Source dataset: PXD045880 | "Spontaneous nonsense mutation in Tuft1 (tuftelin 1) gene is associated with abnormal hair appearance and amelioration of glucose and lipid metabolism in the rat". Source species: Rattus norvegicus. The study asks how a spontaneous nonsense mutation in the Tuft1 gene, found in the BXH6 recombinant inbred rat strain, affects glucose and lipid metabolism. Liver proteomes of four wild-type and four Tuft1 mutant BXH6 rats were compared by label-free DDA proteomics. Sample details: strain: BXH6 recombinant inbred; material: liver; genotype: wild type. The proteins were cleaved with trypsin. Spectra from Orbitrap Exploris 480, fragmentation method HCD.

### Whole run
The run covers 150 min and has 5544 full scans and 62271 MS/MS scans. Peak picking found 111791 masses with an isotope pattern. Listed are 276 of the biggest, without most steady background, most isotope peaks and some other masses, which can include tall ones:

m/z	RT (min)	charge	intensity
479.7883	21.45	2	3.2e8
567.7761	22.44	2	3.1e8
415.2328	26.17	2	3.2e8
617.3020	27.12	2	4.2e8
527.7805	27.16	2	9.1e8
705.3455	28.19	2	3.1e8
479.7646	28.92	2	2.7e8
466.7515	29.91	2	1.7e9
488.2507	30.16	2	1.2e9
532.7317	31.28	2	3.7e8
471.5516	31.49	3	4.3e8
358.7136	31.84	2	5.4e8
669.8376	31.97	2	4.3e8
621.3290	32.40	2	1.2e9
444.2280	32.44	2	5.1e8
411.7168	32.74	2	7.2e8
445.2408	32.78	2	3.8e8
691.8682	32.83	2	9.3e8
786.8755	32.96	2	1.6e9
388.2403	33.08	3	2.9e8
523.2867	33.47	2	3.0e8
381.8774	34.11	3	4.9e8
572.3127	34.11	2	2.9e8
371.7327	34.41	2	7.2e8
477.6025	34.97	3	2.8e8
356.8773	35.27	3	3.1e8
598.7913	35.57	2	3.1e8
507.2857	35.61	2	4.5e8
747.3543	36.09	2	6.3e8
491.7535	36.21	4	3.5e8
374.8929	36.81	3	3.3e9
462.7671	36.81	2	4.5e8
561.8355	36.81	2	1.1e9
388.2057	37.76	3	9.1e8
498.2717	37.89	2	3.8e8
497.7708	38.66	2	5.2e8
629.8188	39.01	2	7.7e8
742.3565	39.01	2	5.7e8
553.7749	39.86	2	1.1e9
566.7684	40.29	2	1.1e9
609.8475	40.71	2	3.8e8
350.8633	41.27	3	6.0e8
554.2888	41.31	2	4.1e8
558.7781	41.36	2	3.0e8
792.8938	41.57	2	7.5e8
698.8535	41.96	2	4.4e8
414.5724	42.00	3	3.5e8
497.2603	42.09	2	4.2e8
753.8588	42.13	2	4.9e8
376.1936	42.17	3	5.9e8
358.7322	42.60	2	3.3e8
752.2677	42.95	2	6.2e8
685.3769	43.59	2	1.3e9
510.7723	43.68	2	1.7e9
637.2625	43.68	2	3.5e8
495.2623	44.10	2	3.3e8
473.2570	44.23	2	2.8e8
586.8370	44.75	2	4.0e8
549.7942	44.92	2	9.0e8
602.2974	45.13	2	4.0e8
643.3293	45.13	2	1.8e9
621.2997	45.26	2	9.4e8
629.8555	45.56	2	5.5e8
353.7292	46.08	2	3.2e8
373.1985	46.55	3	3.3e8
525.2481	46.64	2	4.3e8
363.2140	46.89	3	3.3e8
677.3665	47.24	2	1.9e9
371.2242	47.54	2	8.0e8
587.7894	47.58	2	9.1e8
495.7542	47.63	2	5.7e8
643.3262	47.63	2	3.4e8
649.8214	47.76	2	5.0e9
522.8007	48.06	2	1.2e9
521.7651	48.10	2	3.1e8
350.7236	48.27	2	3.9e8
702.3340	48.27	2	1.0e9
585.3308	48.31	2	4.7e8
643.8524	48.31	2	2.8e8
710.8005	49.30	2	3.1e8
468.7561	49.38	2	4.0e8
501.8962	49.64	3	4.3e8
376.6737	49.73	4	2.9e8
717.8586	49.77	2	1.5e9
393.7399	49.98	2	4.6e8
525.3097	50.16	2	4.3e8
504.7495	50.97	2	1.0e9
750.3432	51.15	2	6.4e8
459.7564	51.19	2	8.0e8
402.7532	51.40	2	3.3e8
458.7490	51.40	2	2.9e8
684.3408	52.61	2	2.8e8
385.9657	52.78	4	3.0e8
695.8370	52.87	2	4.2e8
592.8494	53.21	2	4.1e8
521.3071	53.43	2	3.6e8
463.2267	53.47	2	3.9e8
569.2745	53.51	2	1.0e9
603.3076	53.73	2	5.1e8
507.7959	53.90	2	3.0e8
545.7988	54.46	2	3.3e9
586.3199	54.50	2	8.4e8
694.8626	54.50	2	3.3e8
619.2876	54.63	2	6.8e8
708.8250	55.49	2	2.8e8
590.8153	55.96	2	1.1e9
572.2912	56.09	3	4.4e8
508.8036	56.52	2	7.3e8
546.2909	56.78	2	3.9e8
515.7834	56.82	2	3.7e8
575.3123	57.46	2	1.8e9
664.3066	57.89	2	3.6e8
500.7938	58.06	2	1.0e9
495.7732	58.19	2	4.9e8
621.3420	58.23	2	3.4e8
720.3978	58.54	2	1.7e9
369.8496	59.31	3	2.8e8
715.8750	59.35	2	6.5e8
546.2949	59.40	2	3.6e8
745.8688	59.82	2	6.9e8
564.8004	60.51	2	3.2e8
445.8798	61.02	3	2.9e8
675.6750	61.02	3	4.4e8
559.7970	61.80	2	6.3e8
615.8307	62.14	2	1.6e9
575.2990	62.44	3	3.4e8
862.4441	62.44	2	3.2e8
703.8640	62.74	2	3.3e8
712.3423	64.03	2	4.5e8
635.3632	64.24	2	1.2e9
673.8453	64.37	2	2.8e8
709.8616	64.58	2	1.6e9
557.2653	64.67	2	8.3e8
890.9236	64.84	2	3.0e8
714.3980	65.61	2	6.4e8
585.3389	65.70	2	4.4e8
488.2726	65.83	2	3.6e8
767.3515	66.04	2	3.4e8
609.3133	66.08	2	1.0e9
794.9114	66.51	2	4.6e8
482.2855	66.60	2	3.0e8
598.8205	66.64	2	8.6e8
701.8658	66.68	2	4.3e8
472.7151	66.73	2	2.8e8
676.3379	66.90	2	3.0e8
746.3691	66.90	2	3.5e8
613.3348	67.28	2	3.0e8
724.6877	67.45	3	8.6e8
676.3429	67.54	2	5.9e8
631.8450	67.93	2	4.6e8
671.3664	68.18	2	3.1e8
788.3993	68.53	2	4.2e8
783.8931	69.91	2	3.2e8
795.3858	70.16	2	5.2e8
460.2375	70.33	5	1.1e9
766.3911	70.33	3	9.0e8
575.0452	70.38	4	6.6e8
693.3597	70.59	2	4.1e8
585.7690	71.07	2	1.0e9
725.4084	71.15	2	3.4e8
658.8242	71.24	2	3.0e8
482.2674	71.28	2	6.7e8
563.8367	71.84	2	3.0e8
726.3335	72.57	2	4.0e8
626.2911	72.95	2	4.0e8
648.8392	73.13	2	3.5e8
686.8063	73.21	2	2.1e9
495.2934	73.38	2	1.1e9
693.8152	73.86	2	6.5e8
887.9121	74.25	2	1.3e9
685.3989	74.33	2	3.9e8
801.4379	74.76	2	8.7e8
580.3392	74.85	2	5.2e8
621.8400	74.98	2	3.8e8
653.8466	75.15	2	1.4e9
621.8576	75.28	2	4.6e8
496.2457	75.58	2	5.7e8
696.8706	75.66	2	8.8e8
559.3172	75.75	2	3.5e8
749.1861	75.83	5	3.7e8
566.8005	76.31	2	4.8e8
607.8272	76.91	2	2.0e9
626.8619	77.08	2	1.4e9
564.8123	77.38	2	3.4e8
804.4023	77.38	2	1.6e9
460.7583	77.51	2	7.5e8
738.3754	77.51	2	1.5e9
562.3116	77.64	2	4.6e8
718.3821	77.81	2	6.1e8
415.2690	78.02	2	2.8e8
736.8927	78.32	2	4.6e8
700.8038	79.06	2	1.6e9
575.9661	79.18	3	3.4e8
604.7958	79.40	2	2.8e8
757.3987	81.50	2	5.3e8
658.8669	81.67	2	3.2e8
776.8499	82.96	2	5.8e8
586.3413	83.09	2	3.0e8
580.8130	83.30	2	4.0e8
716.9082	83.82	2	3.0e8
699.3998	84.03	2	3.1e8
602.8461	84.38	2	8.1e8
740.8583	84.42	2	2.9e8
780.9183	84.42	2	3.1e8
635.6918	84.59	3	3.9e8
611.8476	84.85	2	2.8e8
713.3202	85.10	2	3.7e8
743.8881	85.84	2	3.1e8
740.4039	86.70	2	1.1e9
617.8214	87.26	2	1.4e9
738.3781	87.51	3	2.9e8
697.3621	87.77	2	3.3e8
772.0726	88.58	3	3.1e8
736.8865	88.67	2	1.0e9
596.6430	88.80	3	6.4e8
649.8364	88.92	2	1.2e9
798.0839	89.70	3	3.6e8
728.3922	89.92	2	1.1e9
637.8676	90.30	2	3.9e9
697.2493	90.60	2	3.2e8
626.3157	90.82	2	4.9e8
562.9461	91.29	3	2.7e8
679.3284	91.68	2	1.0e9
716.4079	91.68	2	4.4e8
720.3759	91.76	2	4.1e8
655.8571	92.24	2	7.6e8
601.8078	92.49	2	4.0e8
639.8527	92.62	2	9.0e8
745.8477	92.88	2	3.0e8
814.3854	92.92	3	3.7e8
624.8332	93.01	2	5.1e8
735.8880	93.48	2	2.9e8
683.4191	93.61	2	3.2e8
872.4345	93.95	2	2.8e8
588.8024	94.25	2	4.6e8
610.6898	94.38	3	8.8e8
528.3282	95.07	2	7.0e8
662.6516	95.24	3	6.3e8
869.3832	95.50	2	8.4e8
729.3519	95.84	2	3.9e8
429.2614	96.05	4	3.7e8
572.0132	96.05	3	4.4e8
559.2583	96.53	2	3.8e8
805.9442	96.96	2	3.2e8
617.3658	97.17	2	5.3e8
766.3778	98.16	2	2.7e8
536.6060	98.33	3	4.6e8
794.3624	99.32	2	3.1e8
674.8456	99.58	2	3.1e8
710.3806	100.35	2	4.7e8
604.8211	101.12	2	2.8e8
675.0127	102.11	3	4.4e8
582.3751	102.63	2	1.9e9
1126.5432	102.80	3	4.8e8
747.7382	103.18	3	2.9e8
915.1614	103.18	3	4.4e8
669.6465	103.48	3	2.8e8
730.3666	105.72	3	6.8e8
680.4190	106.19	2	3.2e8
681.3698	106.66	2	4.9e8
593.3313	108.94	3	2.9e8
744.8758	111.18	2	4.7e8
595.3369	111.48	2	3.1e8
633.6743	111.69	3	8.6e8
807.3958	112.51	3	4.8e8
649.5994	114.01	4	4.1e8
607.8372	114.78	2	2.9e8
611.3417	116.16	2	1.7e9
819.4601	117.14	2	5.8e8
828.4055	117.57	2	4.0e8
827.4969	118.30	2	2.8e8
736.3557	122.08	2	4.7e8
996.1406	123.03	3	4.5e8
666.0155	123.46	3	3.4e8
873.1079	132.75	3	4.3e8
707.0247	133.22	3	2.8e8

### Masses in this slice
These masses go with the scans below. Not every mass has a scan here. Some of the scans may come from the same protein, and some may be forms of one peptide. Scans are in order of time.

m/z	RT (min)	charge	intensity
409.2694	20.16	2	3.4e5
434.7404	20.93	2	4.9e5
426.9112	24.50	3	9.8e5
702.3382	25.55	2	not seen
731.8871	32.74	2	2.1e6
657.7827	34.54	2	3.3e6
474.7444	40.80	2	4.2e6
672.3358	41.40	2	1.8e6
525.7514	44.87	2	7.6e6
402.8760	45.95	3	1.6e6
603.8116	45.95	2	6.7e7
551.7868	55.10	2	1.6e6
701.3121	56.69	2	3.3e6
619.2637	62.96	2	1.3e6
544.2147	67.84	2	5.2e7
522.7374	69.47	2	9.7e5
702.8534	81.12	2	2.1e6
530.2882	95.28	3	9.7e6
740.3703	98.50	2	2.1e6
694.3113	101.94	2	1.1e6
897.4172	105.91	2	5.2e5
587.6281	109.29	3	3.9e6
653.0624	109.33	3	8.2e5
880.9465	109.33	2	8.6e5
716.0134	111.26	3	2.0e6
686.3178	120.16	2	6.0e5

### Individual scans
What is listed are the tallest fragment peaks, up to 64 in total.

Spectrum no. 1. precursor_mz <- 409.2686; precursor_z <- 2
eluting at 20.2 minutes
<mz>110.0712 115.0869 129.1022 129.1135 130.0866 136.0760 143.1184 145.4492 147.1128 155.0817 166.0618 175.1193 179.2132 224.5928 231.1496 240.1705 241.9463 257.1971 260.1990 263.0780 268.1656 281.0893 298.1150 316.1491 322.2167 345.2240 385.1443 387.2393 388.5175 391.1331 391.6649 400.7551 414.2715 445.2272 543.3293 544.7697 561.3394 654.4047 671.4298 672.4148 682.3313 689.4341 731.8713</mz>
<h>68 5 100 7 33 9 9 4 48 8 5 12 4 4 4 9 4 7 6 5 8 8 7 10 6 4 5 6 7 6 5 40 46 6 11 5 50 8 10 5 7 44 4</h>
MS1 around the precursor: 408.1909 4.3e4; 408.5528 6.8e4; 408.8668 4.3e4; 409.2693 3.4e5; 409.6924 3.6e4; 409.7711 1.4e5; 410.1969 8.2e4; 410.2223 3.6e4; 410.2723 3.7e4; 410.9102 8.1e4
Identified fragments:
147.1128,y1
260.1990,y2
414.2715,y4
561.3394,y5
689.4341,y6
345.2240,y6++
257.1971,b2
671.4298,b6
129.1022,y1-H2O
130.0866,y1-NH3
672.4148,y6-NH3
240.1705,b2-NH3
387.2393,b3-NH3
400.7551,precursor-NH3++
155.0817,int. PG
268.1656,int. PGI
Proposed sequence: KKFPGIK - strong

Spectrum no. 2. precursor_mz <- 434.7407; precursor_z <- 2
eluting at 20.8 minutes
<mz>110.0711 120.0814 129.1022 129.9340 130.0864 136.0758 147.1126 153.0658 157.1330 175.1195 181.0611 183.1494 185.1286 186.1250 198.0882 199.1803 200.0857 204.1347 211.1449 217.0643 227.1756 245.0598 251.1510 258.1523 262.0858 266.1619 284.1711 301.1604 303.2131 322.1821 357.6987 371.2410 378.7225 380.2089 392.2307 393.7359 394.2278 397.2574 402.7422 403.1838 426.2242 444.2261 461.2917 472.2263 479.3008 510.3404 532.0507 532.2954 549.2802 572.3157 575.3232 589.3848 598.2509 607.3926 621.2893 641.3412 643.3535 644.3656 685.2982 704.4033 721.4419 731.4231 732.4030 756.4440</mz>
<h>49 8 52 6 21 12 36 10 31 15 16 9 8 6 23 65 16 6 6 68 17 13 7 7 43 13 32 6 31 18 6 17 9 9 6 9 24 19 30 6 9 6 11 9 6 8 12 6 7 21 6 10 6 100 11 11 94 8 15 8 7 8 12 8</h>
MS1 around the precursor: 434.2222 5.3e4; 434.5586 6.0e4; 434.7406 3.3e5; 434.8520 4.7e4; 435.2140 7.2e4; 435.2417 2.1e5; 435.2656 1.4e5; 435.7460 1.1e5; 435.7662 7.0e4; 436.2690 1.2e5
Identified fragments:
147.1126,y1
284.1711,y2
397.2574,y3
510.3404,y4
607.3926,y5
721.4419,y6
262.0858,b2
472.2263,b4
129.1022,y1-H2O
130.0864,y1-NH3
266.1619,y2-H2O
704.4033,y6-NH3
198.0882,b2-CH4SO
245.0598,b2-NH3
444.2261,a4
402.7422,precursor-CH4SO++
426.2242,precursor-NH3++
110.0711,immonium H
Proposed sequence: M(ox)NPIIHK - very strong

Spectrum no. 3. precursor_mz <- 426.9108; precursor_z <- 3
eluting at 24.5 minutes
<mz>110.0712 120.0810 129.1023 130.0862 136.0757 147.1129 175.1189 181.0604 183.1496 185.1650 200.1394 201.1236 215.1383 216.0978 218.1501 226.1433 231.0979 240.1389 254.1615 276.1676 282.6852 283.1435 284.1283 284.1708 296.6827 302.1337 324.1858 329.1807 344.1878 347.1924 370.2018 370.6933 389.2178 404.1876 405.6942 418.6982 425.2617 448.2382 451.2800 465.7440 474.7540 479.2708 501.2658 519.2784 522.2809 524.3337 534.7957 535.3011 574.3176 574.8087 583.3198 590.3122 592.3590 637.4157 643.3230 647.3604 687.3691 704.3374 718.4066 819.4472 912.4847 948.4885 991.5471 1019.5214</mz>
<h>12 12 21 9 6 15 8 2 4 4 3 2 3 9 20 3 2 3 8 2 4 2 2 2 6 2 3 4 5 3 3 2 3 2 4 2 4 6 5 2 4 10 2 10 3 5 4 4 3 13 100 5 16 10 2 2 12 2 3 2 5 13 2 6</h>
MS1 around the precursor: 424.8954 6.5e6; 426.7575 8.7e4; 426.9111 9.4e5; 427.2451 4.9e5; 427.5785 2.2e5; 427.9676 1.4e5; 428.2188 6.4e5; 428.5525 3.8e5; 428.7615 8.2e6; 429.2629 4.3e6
Identified fragments:
147.1129,y1
218.1501,y2
347.1924,y3
448.2382,y4
519.2784,y5
590.3122,y6
687.3691,y7
344.1878,y7++
912.4847,y9
534.7957,y10++
583.3198,y11++
389.2178,y11+++
592.3590,b5
296.6827,b5++
129.1023,y1-H2O
130.0862,y1-NH3
200.1394,y2-H2O
201.1236,y2-NH3
329.1807,y3-H2O
501.2658,y5-H2O
574.3176,y11-H2O++
574.8087,y11-NH3++
175.1189,b3-H2O++
522.2809,b10-H2O++
183.1496,a2
231.0979,int. TE
254.1615,int. PR
302.1337,int. ATE
479.2708,int. PRPQ
647.3604,int. PRPQPA
535.3011,y10++ isotope
Proposed sequence: IPRPQPAATEAK - very strong

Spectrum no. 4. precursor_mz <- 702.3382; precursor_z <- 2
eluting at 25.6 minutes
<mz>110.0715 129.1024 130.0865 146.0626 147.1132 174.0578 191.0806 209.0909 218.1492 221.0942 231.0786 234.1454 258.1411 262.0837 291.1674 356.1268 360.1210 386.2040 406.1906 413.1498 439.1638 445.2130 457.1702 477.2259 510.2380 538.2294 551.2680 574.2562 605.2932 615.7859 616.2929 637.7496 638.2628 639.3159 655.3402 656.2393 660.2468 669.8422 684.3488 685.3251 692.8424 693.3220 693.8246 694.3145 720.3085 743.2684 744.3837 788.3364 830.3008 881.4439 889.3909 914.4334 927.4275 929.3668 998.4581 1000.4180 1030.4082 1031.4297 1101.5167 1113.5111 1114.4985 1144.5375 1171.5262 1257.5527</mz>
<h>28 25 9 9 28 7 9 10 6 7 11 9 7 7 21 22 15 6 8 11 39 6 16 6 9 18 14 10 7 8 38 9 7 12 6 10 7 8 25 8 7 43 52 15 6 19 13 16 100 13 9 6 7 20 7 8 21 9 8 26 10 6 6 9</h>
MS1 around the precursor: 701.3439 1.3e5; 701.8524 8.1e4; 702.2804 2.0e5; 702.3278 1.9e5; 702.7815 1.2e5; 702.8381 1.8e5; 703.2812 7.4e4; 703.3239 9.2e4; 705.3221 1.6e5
Identified fragments:
147.1132,y1
234.1454,y2
291.1674,y3
406.1906,y4
477.2259,y5
720.3085,y7
684.3488,b6
927.4275,b8
998.4581,b9
1113.5111,b10
1257.5527,b12
129.1024,y1-H2O
130.0865,y1-NH3
693.3220,precursor-H2O++
693.8246,precursor-NH3++
Proposed sequence: RPAMLDNEADGSK - very strong

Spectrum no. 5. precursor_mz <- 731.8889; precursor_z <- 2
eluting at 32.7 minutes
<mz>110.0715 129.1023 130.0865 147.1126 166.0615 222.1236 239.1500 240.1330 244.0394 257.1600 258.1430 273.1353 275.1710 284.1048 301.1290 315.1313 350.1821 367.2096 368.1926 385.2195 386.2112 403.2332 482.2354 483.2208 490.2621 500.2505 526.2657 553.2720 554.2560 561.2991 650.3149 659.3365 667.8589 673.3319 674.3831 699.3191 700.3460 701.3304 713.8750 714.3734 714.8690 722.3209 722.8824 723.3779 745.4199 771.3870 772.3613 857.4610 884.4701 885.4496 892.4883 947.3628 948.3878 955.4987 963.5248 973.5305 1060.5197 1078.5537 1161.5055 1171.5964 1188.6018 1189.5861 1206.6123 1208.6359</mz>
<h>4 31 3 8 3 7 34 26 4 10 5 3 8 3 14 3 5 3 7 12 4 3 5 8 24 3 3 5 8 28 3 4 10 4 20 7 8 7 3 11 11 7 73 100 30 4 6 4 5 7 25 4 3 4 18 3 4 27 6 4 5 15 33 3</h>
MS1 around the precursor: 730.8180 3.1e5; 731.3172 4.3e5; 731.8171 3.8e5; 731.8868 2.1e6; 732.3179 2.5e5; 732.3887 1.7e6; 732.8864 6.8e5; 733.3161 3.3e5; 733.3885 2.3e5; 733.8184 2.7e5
Identified fragments:
147.1126,y1
275.1710,y2
403.2332,y3
490.2621,y4
561.2991,y5
674.3831,y6
745.4199,y7
892.4883,y8
963.5248,y9
1078.5537,y10
1206.6123,y11
667.8589,y12++
257.1600,b2
385.2195,b3
500.2505,b4
1188.6018,b11
129.1023,y1-H2O
130.0865,y1-NH3
258.1430,y2-NH3
1189.5861,y11-NH3
239.1500,b2-H2O
240.1330,b2-NH3
367.2096,b3-H2O
368.1926,b3-NH3
482.2354,b4-H2O
483.2208,b4-NH3
553.2720,b5-H2O
554.2560,b5-NH3
700.3460,b6-H2O
701.3304,b6-NH3
772.3613,b7-NH3
884.4701,b8-H2O
885.4496,b8-NH3
955.4987,b9-H2O
650.3149,b12-NH3++
722.8824,precursor-H2O++
723.3779,precursor-NH3++
315.1313,int. QDA
Proposed sequence: QKQDAFALASQQK - very strong

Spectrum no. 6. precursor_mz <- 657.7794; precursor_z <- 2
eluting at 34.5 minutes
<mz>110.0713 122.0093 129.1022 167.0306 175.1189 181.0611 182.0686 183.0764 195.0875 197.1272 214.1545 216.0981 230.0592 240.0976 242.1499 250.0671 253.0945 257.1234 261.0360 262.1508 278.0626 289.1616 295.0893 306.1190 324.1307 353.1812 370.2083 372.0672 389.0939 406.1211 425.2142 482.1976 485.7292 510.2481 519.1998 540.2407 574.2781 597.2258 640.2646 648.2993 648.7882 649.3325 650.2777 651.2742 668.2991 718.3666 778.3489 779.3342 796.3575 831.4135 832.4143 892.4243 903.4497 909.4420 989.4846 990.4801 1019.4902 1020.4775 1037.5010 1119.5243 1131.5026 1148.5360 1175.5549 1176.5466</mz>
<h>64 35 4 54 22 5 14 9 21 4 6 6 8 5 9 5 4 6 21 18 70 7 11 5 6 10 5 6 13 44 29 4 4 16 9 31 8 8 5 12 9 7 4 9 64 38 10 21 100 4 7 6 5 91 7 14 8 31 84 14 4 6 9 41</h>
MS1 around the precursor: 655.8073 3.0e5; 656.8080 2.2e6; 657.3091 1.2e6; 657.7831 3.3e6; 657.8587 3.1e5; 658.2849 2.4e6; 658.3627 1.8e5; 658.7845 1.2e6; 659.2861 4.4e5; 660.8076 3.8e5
Identified fragments:
175.1189,y1
262.1508,y2
425.2142,y3
540.2407,y4
668.2991,y5
796.3575,y6
909.4420,y7
1037.5010,y8
278.0626,b2
406.1211,b3
519.1998,b4
651.2742,y5-NH3
778.3489,y6-H2O
779.3342,y6-NH3
1019.4902,y8-H2O
1020.4775,y8-NH3
510.2481,y8-H2O++
1148.5360,y9-NH3
574.2781,y9-H2O++
261.0360,b2-NH3
389.0939,b3-NH3
122.0093,a1
250.0671,a2
214.1545,int. QL-CO
242.1499,int. QL
257.1234,int. QQ
370.2083,int. QQL
Proposed sequence: C(mmts)QQLQQDYSR - strong
Further peaks fit a co-eluting peptide: HGESAWNLENR (2+), giving b2 195.0875, y2 289.1616, b3 324.1307, b5 482.1976, y6 831.4135, y8 989.4846

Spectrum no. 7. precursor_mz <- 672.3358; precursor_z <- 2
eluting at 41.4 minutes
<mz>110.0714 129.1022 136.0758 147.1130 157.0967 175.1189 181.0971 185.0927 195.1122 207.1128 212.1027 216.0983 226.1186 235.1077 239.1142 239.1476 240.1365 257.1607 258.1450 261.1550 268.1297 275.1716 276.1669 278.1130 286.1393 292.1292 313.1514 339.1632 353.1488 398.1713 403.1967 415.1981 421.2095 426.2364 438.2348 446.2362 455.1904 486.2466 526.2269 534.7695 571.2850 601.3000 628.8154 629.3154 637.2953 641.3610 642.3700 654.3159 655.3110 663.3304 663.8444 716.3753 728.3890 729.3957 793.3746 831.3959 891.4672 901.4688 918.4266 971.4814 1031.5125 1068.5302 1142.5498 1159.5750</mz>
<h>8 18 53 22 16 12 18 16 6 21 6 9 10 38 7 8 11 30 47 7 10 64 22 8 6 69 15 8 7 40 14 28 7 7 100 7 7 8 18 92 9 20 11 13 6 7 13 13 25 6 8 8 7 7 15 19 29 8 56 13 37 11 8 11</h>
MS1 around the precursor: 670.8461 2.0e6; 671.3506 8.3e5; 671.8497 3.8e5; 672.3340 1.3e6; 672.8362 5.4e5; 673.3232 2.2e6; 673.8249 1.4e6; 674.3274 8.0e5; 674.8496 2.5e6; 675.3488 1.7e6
Identified fragments:
175.1189,y1
716.3753,y6
831.3959,y7
918.4266,y8
1031.5125,y9
1159.5750,y10
628.8154,y11++
185.0927,b2
313.1514,b3
426.2364,b4
1142.5498,y10-NH3
571.2850,y10-H2O++
157.0967,a2
663.3304,precursor-H2O++
629.3154,y11++ isotope
Proposed sequence: SPQLSDDANQLR - very strong

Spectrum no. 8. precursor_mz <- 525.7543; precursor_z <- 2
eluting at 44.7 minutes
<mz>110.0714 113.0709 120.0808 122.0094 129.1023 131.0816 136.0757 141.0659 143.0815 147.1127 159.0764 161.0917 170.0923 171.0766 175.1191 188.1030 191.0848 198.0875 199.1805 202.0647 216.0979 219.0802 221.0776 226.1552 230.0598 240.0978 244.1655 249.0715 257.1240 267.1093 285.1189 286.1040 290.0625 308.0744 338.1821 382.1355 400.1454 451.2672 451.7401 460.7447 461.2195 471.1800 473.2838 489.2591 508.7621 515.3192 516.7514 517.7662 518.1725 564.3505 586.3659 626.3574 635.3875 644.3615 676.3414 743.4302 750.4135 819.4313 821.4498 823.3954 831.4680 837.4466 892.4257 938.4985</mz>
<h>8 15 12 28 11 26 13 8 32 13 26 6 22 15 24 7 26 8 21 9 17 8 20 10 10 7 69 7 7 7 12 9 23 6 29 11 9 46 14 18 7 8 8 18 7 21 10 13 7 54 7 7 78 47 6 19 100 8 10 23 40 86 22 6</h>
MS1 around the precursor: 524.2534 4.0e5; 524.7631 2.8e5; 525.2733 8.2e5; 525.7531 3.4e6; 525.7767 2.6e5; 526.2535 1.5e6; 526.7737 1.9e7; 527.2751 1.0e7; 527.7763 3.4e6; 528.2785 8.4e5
Identified fragments:
147.1127,y1
244.1655,y2
515.3192,y5
644.3615,y6
743.4302,y7
892.4257,y8
159.0764,b2
308.0744,b3
129.1023,y1-H2O
226.1552,y2-H2O
141.0659,b2-H2O
290.0625,b3-H2O
518.1725,b5-H2O
131.0816,a2
516.7514,precursor-H2O++
Proposed sequence: GTC(mmts)VEGTIPK - very strong

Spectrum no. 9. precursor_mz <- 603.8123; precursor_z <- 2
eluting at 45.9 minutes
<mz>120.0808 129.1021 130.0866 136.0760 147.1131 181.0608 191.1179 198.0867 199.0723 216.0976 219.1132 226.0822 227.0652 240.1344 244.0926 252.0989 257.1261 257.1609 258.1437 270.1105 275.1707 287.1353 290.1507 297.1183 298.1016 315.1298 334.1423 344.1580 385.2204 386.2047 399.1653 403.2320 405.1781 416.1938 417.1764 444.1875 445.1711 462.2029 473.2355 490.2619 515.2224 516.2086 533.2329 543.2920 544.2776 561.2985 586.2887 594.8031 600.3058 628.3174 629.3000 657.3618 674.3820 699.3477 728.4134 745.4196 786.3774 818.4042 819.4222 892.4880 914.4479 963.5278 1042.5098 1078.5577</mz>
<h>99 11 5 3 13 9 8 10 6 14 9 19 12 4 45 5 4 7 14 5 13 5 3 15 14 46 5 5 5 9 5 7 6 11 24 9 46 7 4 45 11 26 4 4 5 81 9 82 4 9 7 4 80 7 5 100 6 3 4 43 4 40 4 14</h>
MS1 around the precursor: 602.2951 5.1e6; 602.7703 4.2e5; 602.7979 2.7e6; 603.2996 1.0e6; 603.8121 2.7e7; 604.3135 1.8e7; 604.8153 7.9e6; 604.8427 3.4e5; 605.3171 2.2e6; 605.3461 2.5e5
Relative to scan 5, the neutral mass is about 256.15 Da lighter. Recurring here: scan 5's y3, y4, y5, y6, y7, y8, y9 and y10. Shifted by that mass: that scan's b4 to 244.0926 (b2 here).
Identified fragments:
147.1131,y1
275.1707,y2
403.2320,y3
490.2619,y4
561.2985,y5
674.3820,y6
745.4196,y7
892.4880,y8
963.5278,y9
1078.5577,y10
244.0926,b2
315.1298,b3
462.2029,b4
533.2329,b5
129.1021,y1-H2O
130.0866,y1-NH3
257.1609,y2-H2O
258.1437,y2-NH3
385.2204,y3-H2O
386.2047,y3-NH3
473.2355,y4-NH3
543.2920,y5-H2O
544.2776,y5-NH3
657.3618,y6-NH3
226.0822,b2-H2O
227.0652,b2-NH3
297.1183,b3-H2O
298.1016,b3-NH3
444.1875,b4-H2O
445.1711,b4-NH3
515.2224,b5-H2O
516.2086,b5-NH3
629.3000,b6-NH3
699.3477,b7-H2O
786.3774,b8-H2O
216.0976,a2
287.1353,a3
594.8031,precursor-H2O++
191.1179,int. AF-CO
219.1132,int. AF
257.1261,int. QQ
290.1507,int. AFA
334.1423,int. DAF
344.1580,int. SQQ
405.1781,int. DAFA
120.0808,immonium F
Proposed sequence: QDAFALASQQK - very strong

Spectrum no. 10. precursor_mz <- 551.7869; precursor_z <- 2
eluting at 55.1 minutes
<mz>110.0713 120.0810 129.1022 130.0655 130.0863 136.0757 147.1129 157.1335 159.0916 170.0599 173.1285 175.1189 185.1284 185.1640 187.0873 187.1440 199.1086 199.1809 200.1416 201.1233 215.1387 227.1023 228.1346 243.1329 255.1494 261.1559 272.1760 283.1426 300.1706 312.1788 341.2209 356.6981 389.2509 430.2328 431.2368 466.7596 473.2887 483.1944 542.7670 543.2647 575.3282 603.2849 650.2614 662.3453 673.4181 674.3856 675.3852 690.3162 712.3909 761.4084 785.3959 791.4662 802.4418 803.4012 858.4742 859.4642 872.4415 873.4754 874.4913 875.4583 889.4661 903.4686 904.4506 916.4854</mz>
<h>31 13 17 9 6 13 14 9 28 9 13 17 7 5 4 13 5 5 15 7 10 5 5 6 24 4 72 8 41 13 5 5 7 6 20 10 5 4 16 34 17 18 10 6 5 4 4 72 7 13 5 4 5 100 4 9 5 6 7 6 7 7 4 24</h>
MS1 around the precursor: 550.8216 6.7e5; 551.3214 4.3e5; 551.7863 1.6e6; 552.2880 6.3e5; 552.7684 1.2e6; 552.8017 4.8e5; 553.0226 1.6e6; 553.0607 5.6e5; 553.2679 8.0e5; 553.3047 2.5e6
Identified fragments:
175.1189,y1
431.2368,y4
603.2849,y6
690.3162,y7
803.4012,y8
916.4854,y9
300.1706,b2
785.3959,y8-H2O
272.1760,a2
173.1285,int. IS-CO
201.1233,int. IS
159.0916,immonium W
Proposed sequence: WLISGDGAQR - very strong

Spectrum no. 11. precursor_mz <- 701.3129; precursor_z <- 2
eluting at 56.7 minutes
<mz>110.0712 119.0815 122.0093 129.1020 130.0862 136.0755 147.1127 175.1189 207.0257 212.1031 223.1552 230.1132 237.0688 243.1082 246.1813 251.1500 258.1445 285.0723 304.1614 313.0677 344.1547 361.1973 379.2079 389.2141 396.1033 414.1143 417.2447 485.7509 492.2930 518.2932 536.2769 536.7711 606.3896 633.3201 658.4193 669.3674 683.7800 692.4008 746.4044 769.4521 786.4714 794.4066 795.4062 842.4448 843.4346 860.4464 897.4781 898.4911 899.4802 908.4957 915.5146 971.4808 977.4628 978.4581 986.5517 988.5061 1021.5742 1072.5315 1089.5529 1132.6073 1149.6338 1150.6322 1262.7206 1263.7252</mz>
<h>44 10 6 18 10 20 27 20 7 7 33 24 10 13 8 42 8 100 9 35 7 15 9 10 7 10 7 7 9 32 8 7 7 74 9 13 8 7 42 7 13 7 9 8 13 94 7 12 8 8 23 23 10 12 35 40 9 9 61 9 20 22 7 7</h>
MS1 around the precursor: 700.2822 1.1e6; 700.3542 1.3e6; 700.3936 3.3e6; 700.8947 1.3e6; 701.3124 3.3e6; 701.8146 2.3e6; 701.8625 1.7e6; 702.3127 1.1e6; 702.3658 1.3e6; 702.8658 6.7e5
Identified fragments:
175.1189,y1
304.1614,y2
417.2447,y3
518.2932,y4
633.3201,y5
746.4044,y6
860.4464,y7
988.5061,y8
1089.5529,y9
313.0677,b2
414.1143,b3
971.4808,y8-NH3
485.7509,y8-H2O++
1072.5315,y9-NH3
536.2769,y9-H2O++
536.7711,y9-NH3++
396.1033,b3-H2O
122.0093,a1
285.0723,a2
212.1031,int. TQ-H2O
230.1132,int. TQ
243.1082,int. QN
344.1547,int. TQN
136.0755,immonium Y
Proposed sequence: C(mmts)YTQNIDTLER - very strong

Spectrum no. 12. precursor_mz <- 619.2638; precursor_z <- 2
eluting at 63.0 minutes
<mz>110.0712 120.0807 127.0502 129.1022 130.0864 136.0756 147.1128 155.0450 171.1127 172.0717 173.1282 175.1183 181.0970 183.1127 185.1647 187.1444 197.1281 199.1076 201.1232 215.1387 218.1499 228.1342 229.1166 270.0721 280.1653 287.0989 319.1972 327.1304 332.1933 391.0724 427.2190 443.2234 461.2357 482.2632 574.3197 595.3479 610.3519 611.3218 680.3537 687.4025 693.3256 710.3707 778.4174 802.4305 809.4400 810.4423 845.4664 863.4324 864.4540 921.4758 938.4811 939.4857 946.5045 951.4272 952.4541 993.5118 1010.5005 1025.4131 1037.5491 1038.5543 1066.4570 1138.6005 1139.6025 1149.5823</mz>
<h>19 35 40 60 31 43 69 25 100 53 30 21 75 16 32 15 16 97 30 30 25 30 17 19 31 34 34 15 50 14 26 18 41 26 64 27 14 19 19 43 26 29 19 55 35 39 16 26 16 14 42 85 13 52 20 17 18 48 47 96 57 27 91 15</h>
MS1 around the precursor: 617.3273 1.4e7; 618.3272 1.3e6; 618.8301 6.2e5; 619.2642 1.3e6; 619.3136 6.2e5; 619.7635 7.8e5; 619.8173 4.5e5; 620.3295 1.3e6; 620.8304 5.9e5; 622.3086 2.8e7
Identified fragments:
147.1128,y1
332.1933,y3
461.2357,y4
574.3197,y5
687.4025,y6
802.4305,y7
951.4272,y8
1066.4570,y9
172.0717,b2
287.0989,b3
129.1022,y1-H2O
130.0864,y1-NH3
443.2234,y4-H2O
155.0450,b2-NH3
270.0721,b3-NH3
Proposed sequence: GNDC(mmts)DLLEGQK - very strong

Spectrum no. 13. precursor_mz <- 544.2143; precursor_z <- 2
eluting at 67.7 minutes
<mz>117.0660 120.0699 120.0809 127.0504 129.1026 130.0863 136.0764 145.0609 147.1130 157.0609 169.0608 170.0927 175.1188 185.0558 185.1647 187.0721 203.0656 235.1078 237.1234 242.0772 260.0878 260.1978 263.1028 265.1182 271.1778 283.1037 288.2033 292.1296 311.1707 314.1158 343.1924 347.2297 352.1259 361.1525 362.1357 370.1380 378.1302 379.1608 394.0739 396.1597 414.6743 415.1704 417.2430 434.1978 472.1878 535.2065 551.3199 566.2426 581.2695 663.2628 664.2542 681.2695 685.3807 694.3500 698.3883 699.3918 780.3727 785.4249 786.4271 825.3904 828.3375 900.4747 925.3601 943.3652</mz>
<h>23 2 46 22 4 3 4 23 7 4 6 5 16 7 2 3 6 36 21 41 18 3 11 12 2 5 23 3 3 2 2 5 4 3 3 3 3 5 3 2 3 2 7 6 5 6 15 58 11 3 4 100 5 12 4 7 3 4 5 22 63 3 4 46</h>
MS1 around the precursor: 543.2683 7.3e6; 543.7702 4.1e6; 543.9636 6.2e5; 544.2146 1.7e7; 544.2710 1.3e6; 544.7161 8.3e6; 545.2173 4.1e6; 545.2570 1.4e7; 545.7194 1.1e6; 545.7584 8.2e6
Identified fragments:
175.1188,y1
288.2033,y2
417.2430,y3
566.2426,y4
681.2695,y5
828.3375,y6
414.6743,y6++
943.3652,y7
472.1878,y7++
145.0609,b2
260.0878,b3
271.1778,y2-NH3
663.2628,y5-H2O
925.3601,y7-H2O
127.0504,b2-H2O
242.0772,b3-H2O
117.0660,a2
535.2065,precursor-H2O++
185.0558,int. SD-H2O
203.0656,int. SD
235.1078,int. DF-CO
263.1028,int. DF
378.1302,int. DFD
394.0739,int. DC(mmts)E
120.0809,immonium F
Proposed sequence: GSDFDC(mmts)ELR - very strong
Further peaks fit a co-eluting peptide: EGNSFGFSLK (2+), giving y1 147.1130, b2 187.0721, y2 260.1978, y3 347.2297, y5 551.3199, y6 698.3883, y7 785.4249

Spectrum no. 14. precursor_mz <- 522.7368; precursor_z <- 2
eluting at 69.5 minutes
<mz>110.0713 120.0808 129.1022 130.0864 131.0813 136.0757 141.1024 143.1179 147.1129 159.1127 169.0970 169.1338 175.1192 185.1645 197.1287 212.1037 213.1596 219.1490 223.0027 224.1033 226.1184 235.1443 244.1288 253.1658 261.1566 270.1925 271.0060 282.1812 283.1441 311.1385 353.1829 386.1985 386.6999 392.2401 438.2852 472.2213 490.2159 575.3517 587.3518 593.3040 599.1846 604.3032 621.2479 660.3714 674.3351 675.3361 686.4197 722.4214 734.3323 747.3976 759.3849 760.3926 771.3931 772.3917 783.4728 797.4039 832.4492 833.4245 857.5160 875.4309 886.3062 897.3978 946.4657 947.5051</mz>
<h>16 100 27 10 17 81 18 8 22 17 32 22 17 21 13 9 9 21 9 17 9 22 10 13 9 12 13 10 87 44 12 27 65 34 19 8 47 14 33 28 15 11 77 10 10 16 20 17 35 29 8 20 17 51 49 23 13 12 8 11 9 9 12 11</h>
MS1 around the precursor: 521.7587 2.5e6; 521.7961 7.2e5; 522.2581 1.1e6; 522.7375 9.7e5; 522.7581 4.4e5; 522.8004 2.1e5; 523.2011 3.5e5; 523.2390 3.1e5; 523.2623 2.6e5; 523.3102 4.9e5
Identified fragments:
147.1129,y1
261.1566,y2
621.2479,y5
734.3323,y6
897.3978,y7
311.1385,b2
129.1022,y1-H2O
130.0864,y1-NH3
244.1288,y2-NH3
283.1441,a2
120.0808,immonium F
136.0757,immonium Y
Proposed sequence: FYLPNC(mmts)NK - very strong

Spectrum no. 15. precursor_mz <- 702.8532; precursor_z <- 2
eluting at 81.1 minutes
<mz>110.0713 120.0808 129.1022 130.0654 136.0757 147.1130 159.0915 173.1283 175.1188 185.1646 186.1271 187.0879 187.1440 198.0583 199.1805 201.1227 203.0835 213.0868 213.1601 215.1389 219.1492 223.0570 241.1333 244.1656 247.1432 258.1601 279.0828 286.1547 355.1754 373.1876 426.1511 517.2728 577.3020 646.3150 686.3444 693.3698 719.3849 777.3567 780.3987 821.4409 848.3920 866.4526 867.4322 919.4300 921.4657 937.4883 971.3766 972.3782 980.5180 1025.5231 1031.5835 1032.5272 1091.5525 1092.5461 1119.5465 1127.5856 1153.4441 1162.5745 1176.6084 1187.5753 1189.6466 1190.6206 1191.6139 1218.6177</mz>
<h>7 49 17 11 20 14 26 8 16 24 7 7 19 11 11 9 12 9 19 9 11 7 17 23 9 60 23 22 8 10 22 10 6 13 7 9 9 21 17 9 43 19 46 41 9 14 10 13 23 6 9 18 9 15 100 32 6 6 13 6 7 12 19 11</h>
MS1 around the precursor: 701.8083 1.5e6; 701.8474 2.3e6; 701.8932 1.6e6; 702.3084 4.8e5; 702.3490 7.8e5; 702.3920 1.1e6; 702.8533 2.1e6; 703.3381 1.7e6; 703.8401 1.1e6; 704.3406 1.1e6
Identified fragments:
175.1188,y1
517.2728,y5
646.3150,y6
777.3567,y7
848.3920,y8
919.4300,y9
1119.5465,y11
1218.6177,y12
286.1547,b2
373.1876,b3
355.1754,b3-H2O
258.1601,a2
159.0915,immonium W
Proposed sequence: WVSLAAMEAAEAR - very strong
Further peaks fit a co-eluting peptide: M(ox)MFLSSATAFQR (2+), giving b2 279.0828, b3 426.1511, y6 693.3698, y7 780.3987, y8 867.4322, y9 980.5180, y10 1127.5856

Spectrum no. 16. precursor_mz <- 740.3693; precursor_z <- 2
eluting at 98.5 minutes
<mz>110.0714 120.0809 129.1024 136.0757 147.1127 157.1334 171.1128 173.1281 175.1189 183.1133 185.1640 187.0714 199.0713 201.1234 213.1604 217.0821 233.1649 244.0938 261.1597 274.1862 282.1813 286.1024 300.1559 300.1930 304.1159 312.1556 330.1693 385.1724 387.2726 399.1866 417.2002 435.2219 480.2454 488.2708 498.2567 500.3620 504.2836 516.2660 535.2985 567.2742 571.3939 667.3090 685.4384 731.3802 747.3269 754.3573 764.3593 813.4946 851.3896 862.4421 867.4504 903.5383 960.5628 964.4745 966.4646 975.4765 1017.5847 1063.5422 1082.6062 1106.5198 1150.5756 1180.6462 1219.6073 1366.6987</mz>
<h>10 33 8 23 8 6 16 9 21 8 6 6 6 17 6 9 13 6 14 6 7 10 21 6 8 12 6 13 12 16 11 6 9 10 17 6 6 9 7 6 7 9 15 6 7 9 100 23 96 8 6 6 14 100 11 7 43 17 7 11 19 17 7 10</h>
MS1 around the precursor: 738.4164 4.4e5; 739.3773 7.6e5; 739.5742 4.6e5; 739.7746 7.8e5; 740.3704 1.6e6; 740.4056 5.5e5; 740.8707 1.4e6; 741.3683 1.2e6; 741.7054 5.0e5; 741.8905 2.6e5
Identified fragments:
175.1189,y1
274.1862,y2
667.3090,y5
764.3593,y6
851.3896,y7
964.4745,y8
1063.5422,y9
1150.5756,y10
201.1234,b2
330.1693,b3
417.2002,b4
516.2660,b5
747.3269,y6-NH3
567.2742,y10-NH3++
183.1133,b2-H2O
312.1556,b3-H2O
399.1866,b4-H2O
498.2567,b5-H2O
173.1281,a2
488.2708,a5
185.1640,int. VL-CO
199.0713,int. SE-H2O
213.1604,int. VL
217.0821,int. SE
282.1813,int. SVL-H2O
286.1024,int. SES-H2O
300.1930,int. SVL
304.1159,int. SES
120.0809,immonium F
Proposed sequence: LSESVLSPPC(mmts)FVR - very strong
Further peaks fit a co-eluting peptide: LGEYGFQNALIVR (2+), giving b2 171.1128, b3 300.1559, y3 387.2726, y5 571.3939, y6 685.4384, y7 813.4946, y8 960.5628, y9 1017.5847, y10 1180.6462

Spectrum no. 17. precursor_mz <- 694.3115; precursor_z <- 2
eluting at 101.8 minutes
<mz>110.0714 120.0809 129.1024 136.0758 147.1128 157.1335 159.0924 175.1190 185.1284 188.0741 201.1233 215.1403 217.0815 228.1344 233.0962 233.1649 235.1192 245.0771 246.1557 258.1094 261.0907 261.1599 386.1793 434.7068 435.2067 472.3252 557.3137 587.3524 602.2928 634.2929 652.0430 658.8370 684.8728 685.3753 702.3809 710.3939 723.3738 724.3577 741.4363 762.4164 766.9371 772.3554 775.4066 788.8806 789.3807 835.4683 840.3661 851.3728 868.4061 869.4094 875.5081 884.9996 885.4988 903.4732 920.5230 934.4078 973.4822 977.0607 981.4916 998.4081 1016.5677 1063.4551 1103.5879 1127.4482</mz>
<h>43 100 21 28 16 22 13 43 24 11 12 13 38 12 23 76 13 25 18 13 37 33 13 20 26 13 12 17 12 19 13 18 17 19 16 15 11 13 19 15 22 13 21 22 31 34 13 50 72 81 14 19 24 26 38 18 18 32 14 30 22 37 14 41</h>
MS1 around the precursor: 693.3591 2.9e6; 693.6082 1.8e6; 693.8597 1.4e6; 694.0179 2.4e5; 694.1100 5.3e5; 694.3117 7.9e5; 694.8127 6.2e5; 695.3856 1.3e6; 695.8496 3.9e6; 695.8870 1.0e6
Identified fragments:
175.1190,y1
246.1557,y2
472.3252,y4
587.3524,y5
702.3809,y6
851.3728,y7
998.4081,y8
1127.4482,y9
261.1599,b2
934.4078,y8-CH4SO
1063.4551,y9-CH4SO
233.1649,a2
120.0809,immonium F
Proposed sequence: FLEM(ox)C(mmts)DDLLAR - very strong

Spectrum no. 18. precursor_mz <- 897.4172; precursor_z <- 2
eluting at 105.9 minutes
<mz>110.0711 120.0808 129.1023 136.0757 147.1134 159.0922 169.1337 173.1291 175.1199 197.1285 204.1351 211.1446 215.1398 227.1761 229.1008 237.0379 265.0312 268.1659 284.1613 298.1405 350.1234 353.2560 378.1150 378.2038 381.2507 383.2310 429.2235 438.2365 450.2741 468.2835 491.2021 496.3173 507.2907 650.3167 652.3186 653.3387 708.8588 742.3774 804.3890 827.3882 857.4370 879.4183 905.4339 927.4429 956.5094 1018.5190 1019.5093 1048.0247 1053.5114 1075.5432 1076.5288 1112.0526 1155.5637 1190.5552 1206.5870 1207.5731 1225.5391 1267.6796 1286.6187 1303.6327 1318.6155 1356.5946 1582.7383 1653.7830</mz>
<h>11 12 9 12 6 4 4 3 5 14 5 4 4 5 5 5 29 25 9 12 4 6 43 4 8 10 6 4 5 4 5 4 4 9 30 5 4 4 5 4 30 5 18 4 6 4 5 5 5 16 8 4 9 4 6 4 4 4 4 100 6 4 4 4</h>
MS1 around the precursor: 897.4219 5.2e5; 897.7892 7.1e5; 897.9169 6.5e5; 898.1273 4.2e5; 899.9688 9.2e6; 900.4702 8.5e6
Identified fragments:
175.1199,y1
804.3890,y7
905.4339,y8
1018.5190,y9
1075.5432,y10
1206.5870,y11
1303.6327,y12
652.3186,y12++
708.8588,y13++
265.0312,b2
378.1150,b3
491.2021,b4
1286.6187,y12-NH3
237.0379,a2
350.1234,a3
197.1285,int. IT-H2O
211.1446,int. IP
215.1398,int. IT
227.1761,int. LI
229.1008,int. PM
Proposed sequence: DC(mmts)LIPMGITSENVAER - very strong

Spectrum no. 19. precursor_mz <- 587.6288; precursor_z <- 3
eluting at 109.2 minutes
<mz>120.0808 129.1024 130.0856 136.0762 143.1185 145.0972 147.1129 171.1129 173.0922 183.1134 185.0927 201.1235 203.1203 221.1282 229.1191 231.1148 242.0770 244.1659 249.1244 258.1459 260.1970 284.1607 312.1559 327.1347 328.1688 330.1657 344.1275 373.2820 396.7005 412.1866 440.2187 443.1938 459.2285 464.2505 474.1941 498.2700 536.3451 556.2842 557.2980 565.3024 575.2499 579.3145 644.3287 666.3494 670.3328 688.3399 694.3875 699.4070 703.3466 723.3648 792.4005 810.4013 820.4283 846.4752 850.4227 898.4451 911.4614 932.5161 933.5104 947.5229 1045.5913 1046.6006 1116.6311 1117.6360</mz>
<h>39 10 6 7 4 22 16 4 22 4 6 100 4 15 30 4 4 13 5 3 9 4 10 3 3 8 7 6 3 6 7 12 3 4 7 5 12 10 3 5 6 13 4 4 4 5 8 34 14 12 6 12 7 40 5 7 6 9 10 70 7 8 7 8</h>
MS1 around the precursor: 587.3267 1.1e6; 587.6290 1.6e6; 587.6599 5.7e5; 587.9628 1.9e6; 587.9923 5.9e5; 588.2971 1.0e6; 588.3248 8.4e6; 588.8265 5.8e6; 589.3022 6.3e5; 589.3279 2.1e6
Identified fragments:
147.1129,y1
244.1659,y2
464.2505,y4
565.3024,y5
666.3494,y6
723.3648,y7
810.4013,y8
911.4614,y9
344.1275,b3
443.1938,b4
556.2842,b5
703.3466,b6
850.4227,b7
129.1024,y1-H2O
130.0856,y1-NH3
792.4005,y8-H2O
396.7005,y8-H2O++
185.0927,a2
328.1688,int. PMV
120.0808,immonium F
136.0762,immonium Y
Proposed sequence: DPMVIFFTSGTTGYPK - very strong

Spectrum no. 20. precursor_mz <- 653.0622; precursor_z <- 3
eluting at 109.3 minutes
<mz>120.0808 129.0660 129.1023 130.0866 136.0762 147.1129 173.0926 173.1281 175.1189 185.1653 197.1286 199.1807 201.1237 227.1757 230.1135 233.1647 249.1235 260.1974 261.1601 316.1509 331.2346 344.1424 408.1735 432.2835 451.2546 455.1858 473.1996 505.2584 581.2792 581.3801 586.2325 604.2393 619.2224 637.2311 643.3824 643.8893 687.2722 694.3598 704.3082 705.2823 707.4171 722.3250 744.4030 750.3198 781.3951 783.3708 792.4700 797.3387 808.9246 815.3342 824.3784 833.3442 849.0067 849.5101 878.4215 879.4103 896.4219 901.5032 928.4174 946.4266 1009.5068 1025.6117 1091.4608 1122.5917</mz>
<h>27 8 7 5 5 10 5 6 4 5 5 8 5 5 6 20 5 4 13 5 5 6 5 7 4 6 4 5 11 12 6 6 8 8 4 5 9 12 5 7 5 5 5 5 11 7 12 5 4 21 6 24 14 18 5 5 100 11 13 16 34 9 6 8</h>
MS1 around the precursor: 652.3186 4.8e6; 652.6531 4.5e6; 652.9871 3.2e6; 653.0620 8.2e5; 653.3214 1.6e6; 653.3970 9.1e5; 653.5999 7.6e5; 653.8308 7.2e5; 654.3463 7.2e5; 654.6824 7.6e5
Identified fragments:
175.1189,y1
581.3801,y5
1025.6117,y10
643.3824,y12++
707.4171,y13++
792.4700,y15++
849.0067,y16++
261.1601,b2
233.1647,a2
120.0808,immonium F
643.8893,y12++ isotope
849.5101,y16++ isotope
Proposed sequence: FLLGLQFLGTSAKPPLVR - strong

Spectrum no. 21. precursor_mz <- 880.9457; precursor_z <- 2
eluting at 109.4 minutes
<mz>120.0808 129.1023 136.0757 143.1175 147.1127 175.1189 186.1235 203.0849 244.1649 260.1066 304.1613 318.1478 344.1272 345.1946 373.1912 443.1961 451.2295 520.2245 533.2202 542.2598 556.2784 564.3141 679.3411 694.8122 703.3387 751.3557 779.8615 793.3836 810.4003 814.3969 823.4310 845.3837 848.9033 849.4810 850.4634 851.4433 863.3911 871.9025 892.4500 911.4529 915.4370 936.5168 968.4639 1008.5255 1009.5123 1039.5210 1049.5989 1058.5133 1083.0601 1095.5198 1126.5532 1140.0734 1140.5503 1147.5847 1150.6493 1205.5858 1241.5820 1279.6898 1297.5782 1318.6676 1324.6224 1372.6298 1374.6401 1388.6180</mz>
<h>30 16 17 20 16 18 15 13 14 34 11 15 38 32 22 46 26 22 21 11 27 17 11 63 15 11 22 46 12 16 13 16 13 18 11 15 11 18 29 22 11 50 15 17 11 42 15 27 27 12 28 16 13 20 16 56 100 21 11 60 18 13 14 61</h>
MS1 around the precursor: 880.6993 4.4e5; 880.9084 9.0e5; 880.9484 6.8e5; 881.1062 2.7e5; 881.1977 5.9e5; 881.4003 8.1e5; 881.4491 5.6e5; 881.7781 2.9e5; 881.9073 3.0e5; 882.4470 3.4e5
The same neutral mass as scan 19, at another charge and at about the same time. The peaks in common include scan 19's b3, b4, b5, y1, y2, y8 and y9.
Identified fragments:
147.1127,y1
244.1649,y2
810.4003,y8
911.4529,y9
1058.5133,y10
1205.5858,y11
1318.6676,y12
344.1272,b3
443.1961,b4
556.2784,b5
1095.5198,b10
129.1023,y1-H2O
120.0808,immonium F
136.0757,immonium Y
Proposed sequence: DPMVIFFTSGTTGYPK - strong

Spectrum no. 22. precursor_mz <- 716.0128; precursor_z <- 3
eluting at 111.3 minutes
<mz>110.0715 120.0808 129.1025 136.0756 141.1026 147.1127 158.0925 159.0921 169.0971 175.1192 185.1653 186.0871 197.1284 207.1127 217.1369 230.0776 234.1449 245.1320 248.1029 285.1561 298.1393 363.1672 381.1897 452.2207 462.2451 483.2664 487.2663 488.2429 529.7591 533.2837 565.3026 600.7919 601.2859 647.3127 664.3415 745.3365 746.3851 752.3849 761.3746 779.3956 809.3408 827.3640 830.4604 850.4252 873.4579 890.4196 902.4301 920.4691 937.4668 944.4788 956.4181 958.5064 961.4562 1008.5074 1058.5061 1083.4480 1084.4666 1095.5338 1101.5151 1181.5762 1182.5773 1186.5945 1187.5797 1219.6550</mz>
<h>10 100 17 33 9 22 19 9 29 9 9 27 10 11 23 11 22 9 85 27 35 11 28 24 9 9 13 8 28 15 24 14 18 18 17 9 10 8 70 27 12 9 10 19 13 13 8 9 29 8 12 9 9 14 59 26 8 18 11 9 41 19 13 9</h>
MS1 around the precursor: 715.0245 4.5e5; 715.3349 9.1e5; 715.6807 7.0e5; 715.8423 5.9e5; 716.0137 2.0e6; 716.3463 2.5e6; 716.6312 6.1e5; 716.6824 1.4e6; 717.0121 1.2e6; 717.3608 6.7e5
Identified fragments:
147.1127,y1
234.1449,y2
452.2207,y4
565.3026,y5
779.3956,y7
850.4252,y8
937.4668,y9
1008.5074,y10
1095.5338,y11
186.0871,b2
285.1561,b3
647.3127,b6
746.3851,b7
129.1025,y1-H2O
363.1672,y3-H2O
902.4301,b9-H2O
158.0925,a2
120.0808,immonium F
Proposed sequence: NAVSQFVSSMSASADVLAM(ox)SK - very strong

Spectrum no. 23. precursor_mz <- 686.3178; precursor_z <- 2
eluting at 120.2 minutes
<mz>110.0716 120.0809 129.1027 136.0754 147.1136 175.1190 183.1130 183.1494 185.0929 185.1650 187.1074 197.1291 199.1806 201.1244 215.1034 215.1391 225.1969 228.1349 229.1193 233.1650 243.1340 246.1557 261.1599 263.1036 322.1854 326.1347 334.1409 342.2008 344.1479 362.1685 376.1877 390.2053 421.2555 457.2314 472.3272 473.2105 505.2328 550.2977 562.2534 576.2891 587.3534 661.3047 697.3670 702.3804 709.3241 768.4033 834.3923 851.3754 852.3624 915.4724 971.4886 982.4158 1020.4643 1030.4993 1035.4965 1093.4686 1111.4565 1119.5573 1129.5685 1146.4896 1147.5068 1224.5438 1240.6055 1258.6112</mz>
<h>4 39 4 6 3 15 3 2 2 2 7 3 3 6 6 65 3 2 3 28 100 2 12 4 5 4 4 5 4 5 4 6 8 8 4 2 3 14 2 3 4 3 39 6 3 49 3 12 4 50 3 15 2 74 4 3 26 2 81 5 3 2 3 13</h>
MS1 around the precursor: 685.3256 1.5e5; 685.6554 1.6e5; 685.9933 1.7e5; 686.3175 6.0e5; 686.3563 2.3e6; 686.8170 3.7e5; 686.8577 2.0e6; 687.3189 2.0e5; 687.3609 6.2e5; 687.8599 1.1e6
Compared with scan 17, this peptide measures about 15.99 Da lighter. Shared peaks include scan 17's b2, y1, y2, y4, y5, y6 and y7. Moved by the same mass: that scan's y8 to 982.4158, y9 to 1111.4565.
Identified fragments:
175.1190,y1
246.1557,y2
472.3272,y4
587.3534,y5
702.3804,y6
851.3754,y7
982.4158,y8
1111.4565,y9
1224.5438,y10
261.1599,b2
390.2053,b3
233.1650,a2
342.2008,int. DLL
344.1479,int. DDL
457.2314,int. DDLL
120.0809,immonium F
Proposed sequence: FLEMC(mmts)DDLLAR - strong

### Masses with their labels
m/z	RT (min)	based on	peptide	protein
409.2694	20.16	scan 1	KKFPGIK	Dstn
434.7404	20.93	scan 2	M(ox)NPIIHK	Tdo2
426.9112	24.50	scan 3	IPRPQPAATEAK	Larp4
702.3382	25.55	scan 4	RPAMLDNEADGSK	Usp7
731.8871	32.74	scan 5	QKQDAFALASQQK	Acaa1a (or a close relative)
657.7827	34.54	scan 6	C(mmts)QQLQQDYSR	Cdk5rap3
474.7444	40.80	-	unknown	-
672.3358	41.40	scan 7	SPQLSDDANQLR	Pakap
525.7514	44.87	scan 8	GTC(mmts)VEGTIPK	Usp7
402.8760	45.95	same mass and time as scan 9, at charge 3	QDAFALASQQK	Acaa1a (or a close relative)
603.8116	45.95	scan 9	QDAFALASQQK	Acaa1a (or a close relative)
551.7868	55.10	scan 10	WLISGDGAQR	Acsm1
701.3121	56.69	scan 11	C(mmts)YTQNIDTLER	Sirt2
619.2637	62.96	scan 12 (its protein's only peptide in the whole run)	GNDC(mmts)DLLEGQK	Odr4 (rests on one peptide)
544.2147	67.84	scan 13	GSDFDC(mmts)ELR	Hnrnpk
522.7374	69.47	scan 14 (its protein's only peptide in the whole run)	FYLPNC(mmts)NK	Igfbp1 (rests on one peptide)
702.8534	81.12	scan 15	WVSLAAMEAAEAR	Otulin
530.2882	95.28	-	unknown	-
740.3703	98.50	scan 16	LSESVLSPPC(mmts)FVR	Usp7
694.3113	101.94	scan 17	FLEM(ox)C(mmts)DDLLAR	Hspa4
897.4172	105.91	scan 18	DC(mmts)LIPMGITSENVAER	Acaa1a (or a close relative)
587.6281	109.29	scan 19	DPMVIFFTSGTTGYPK	Acsm1
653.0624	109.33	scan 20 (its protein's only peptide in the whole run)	FLLGLQFLGTSAKPPLVR	Stat6 (rests on one peptide)
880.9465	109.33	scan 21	DPMVIFFTSGTTGYPK	Acsm1
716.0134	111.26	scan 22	NAVSQFVSSMSASADVLAM(ox)SK	Uqcrfs1
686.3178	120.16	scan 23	FLEMC(mmts)DDLLAR	Hspa4

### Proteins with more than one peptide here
- Scans 4, 8 and 16: 3 peptides of Ubiquitin carboxyl-terminal hydrolase 7 (Usp7, Q4VSI4). These scans cover residues 82-94, 314-323 and 635-647 of its 1103 residues.
- Scans 5, 9 and 18: 3 peptides of 3-ketoacyl-CoA thiolase A, peroxisomal (Acaa1a, P21775). These scans cover residues 186-201 and 207-219 of its 434 residues. Each could also come from a close relative.
- Scans 10, 19 and 21: 2 peptides of medium-chain acyl-CoA ligase (Acsm1, B5DFA3). These scans cover residues 30-39 and 219-234 of its 577 residues.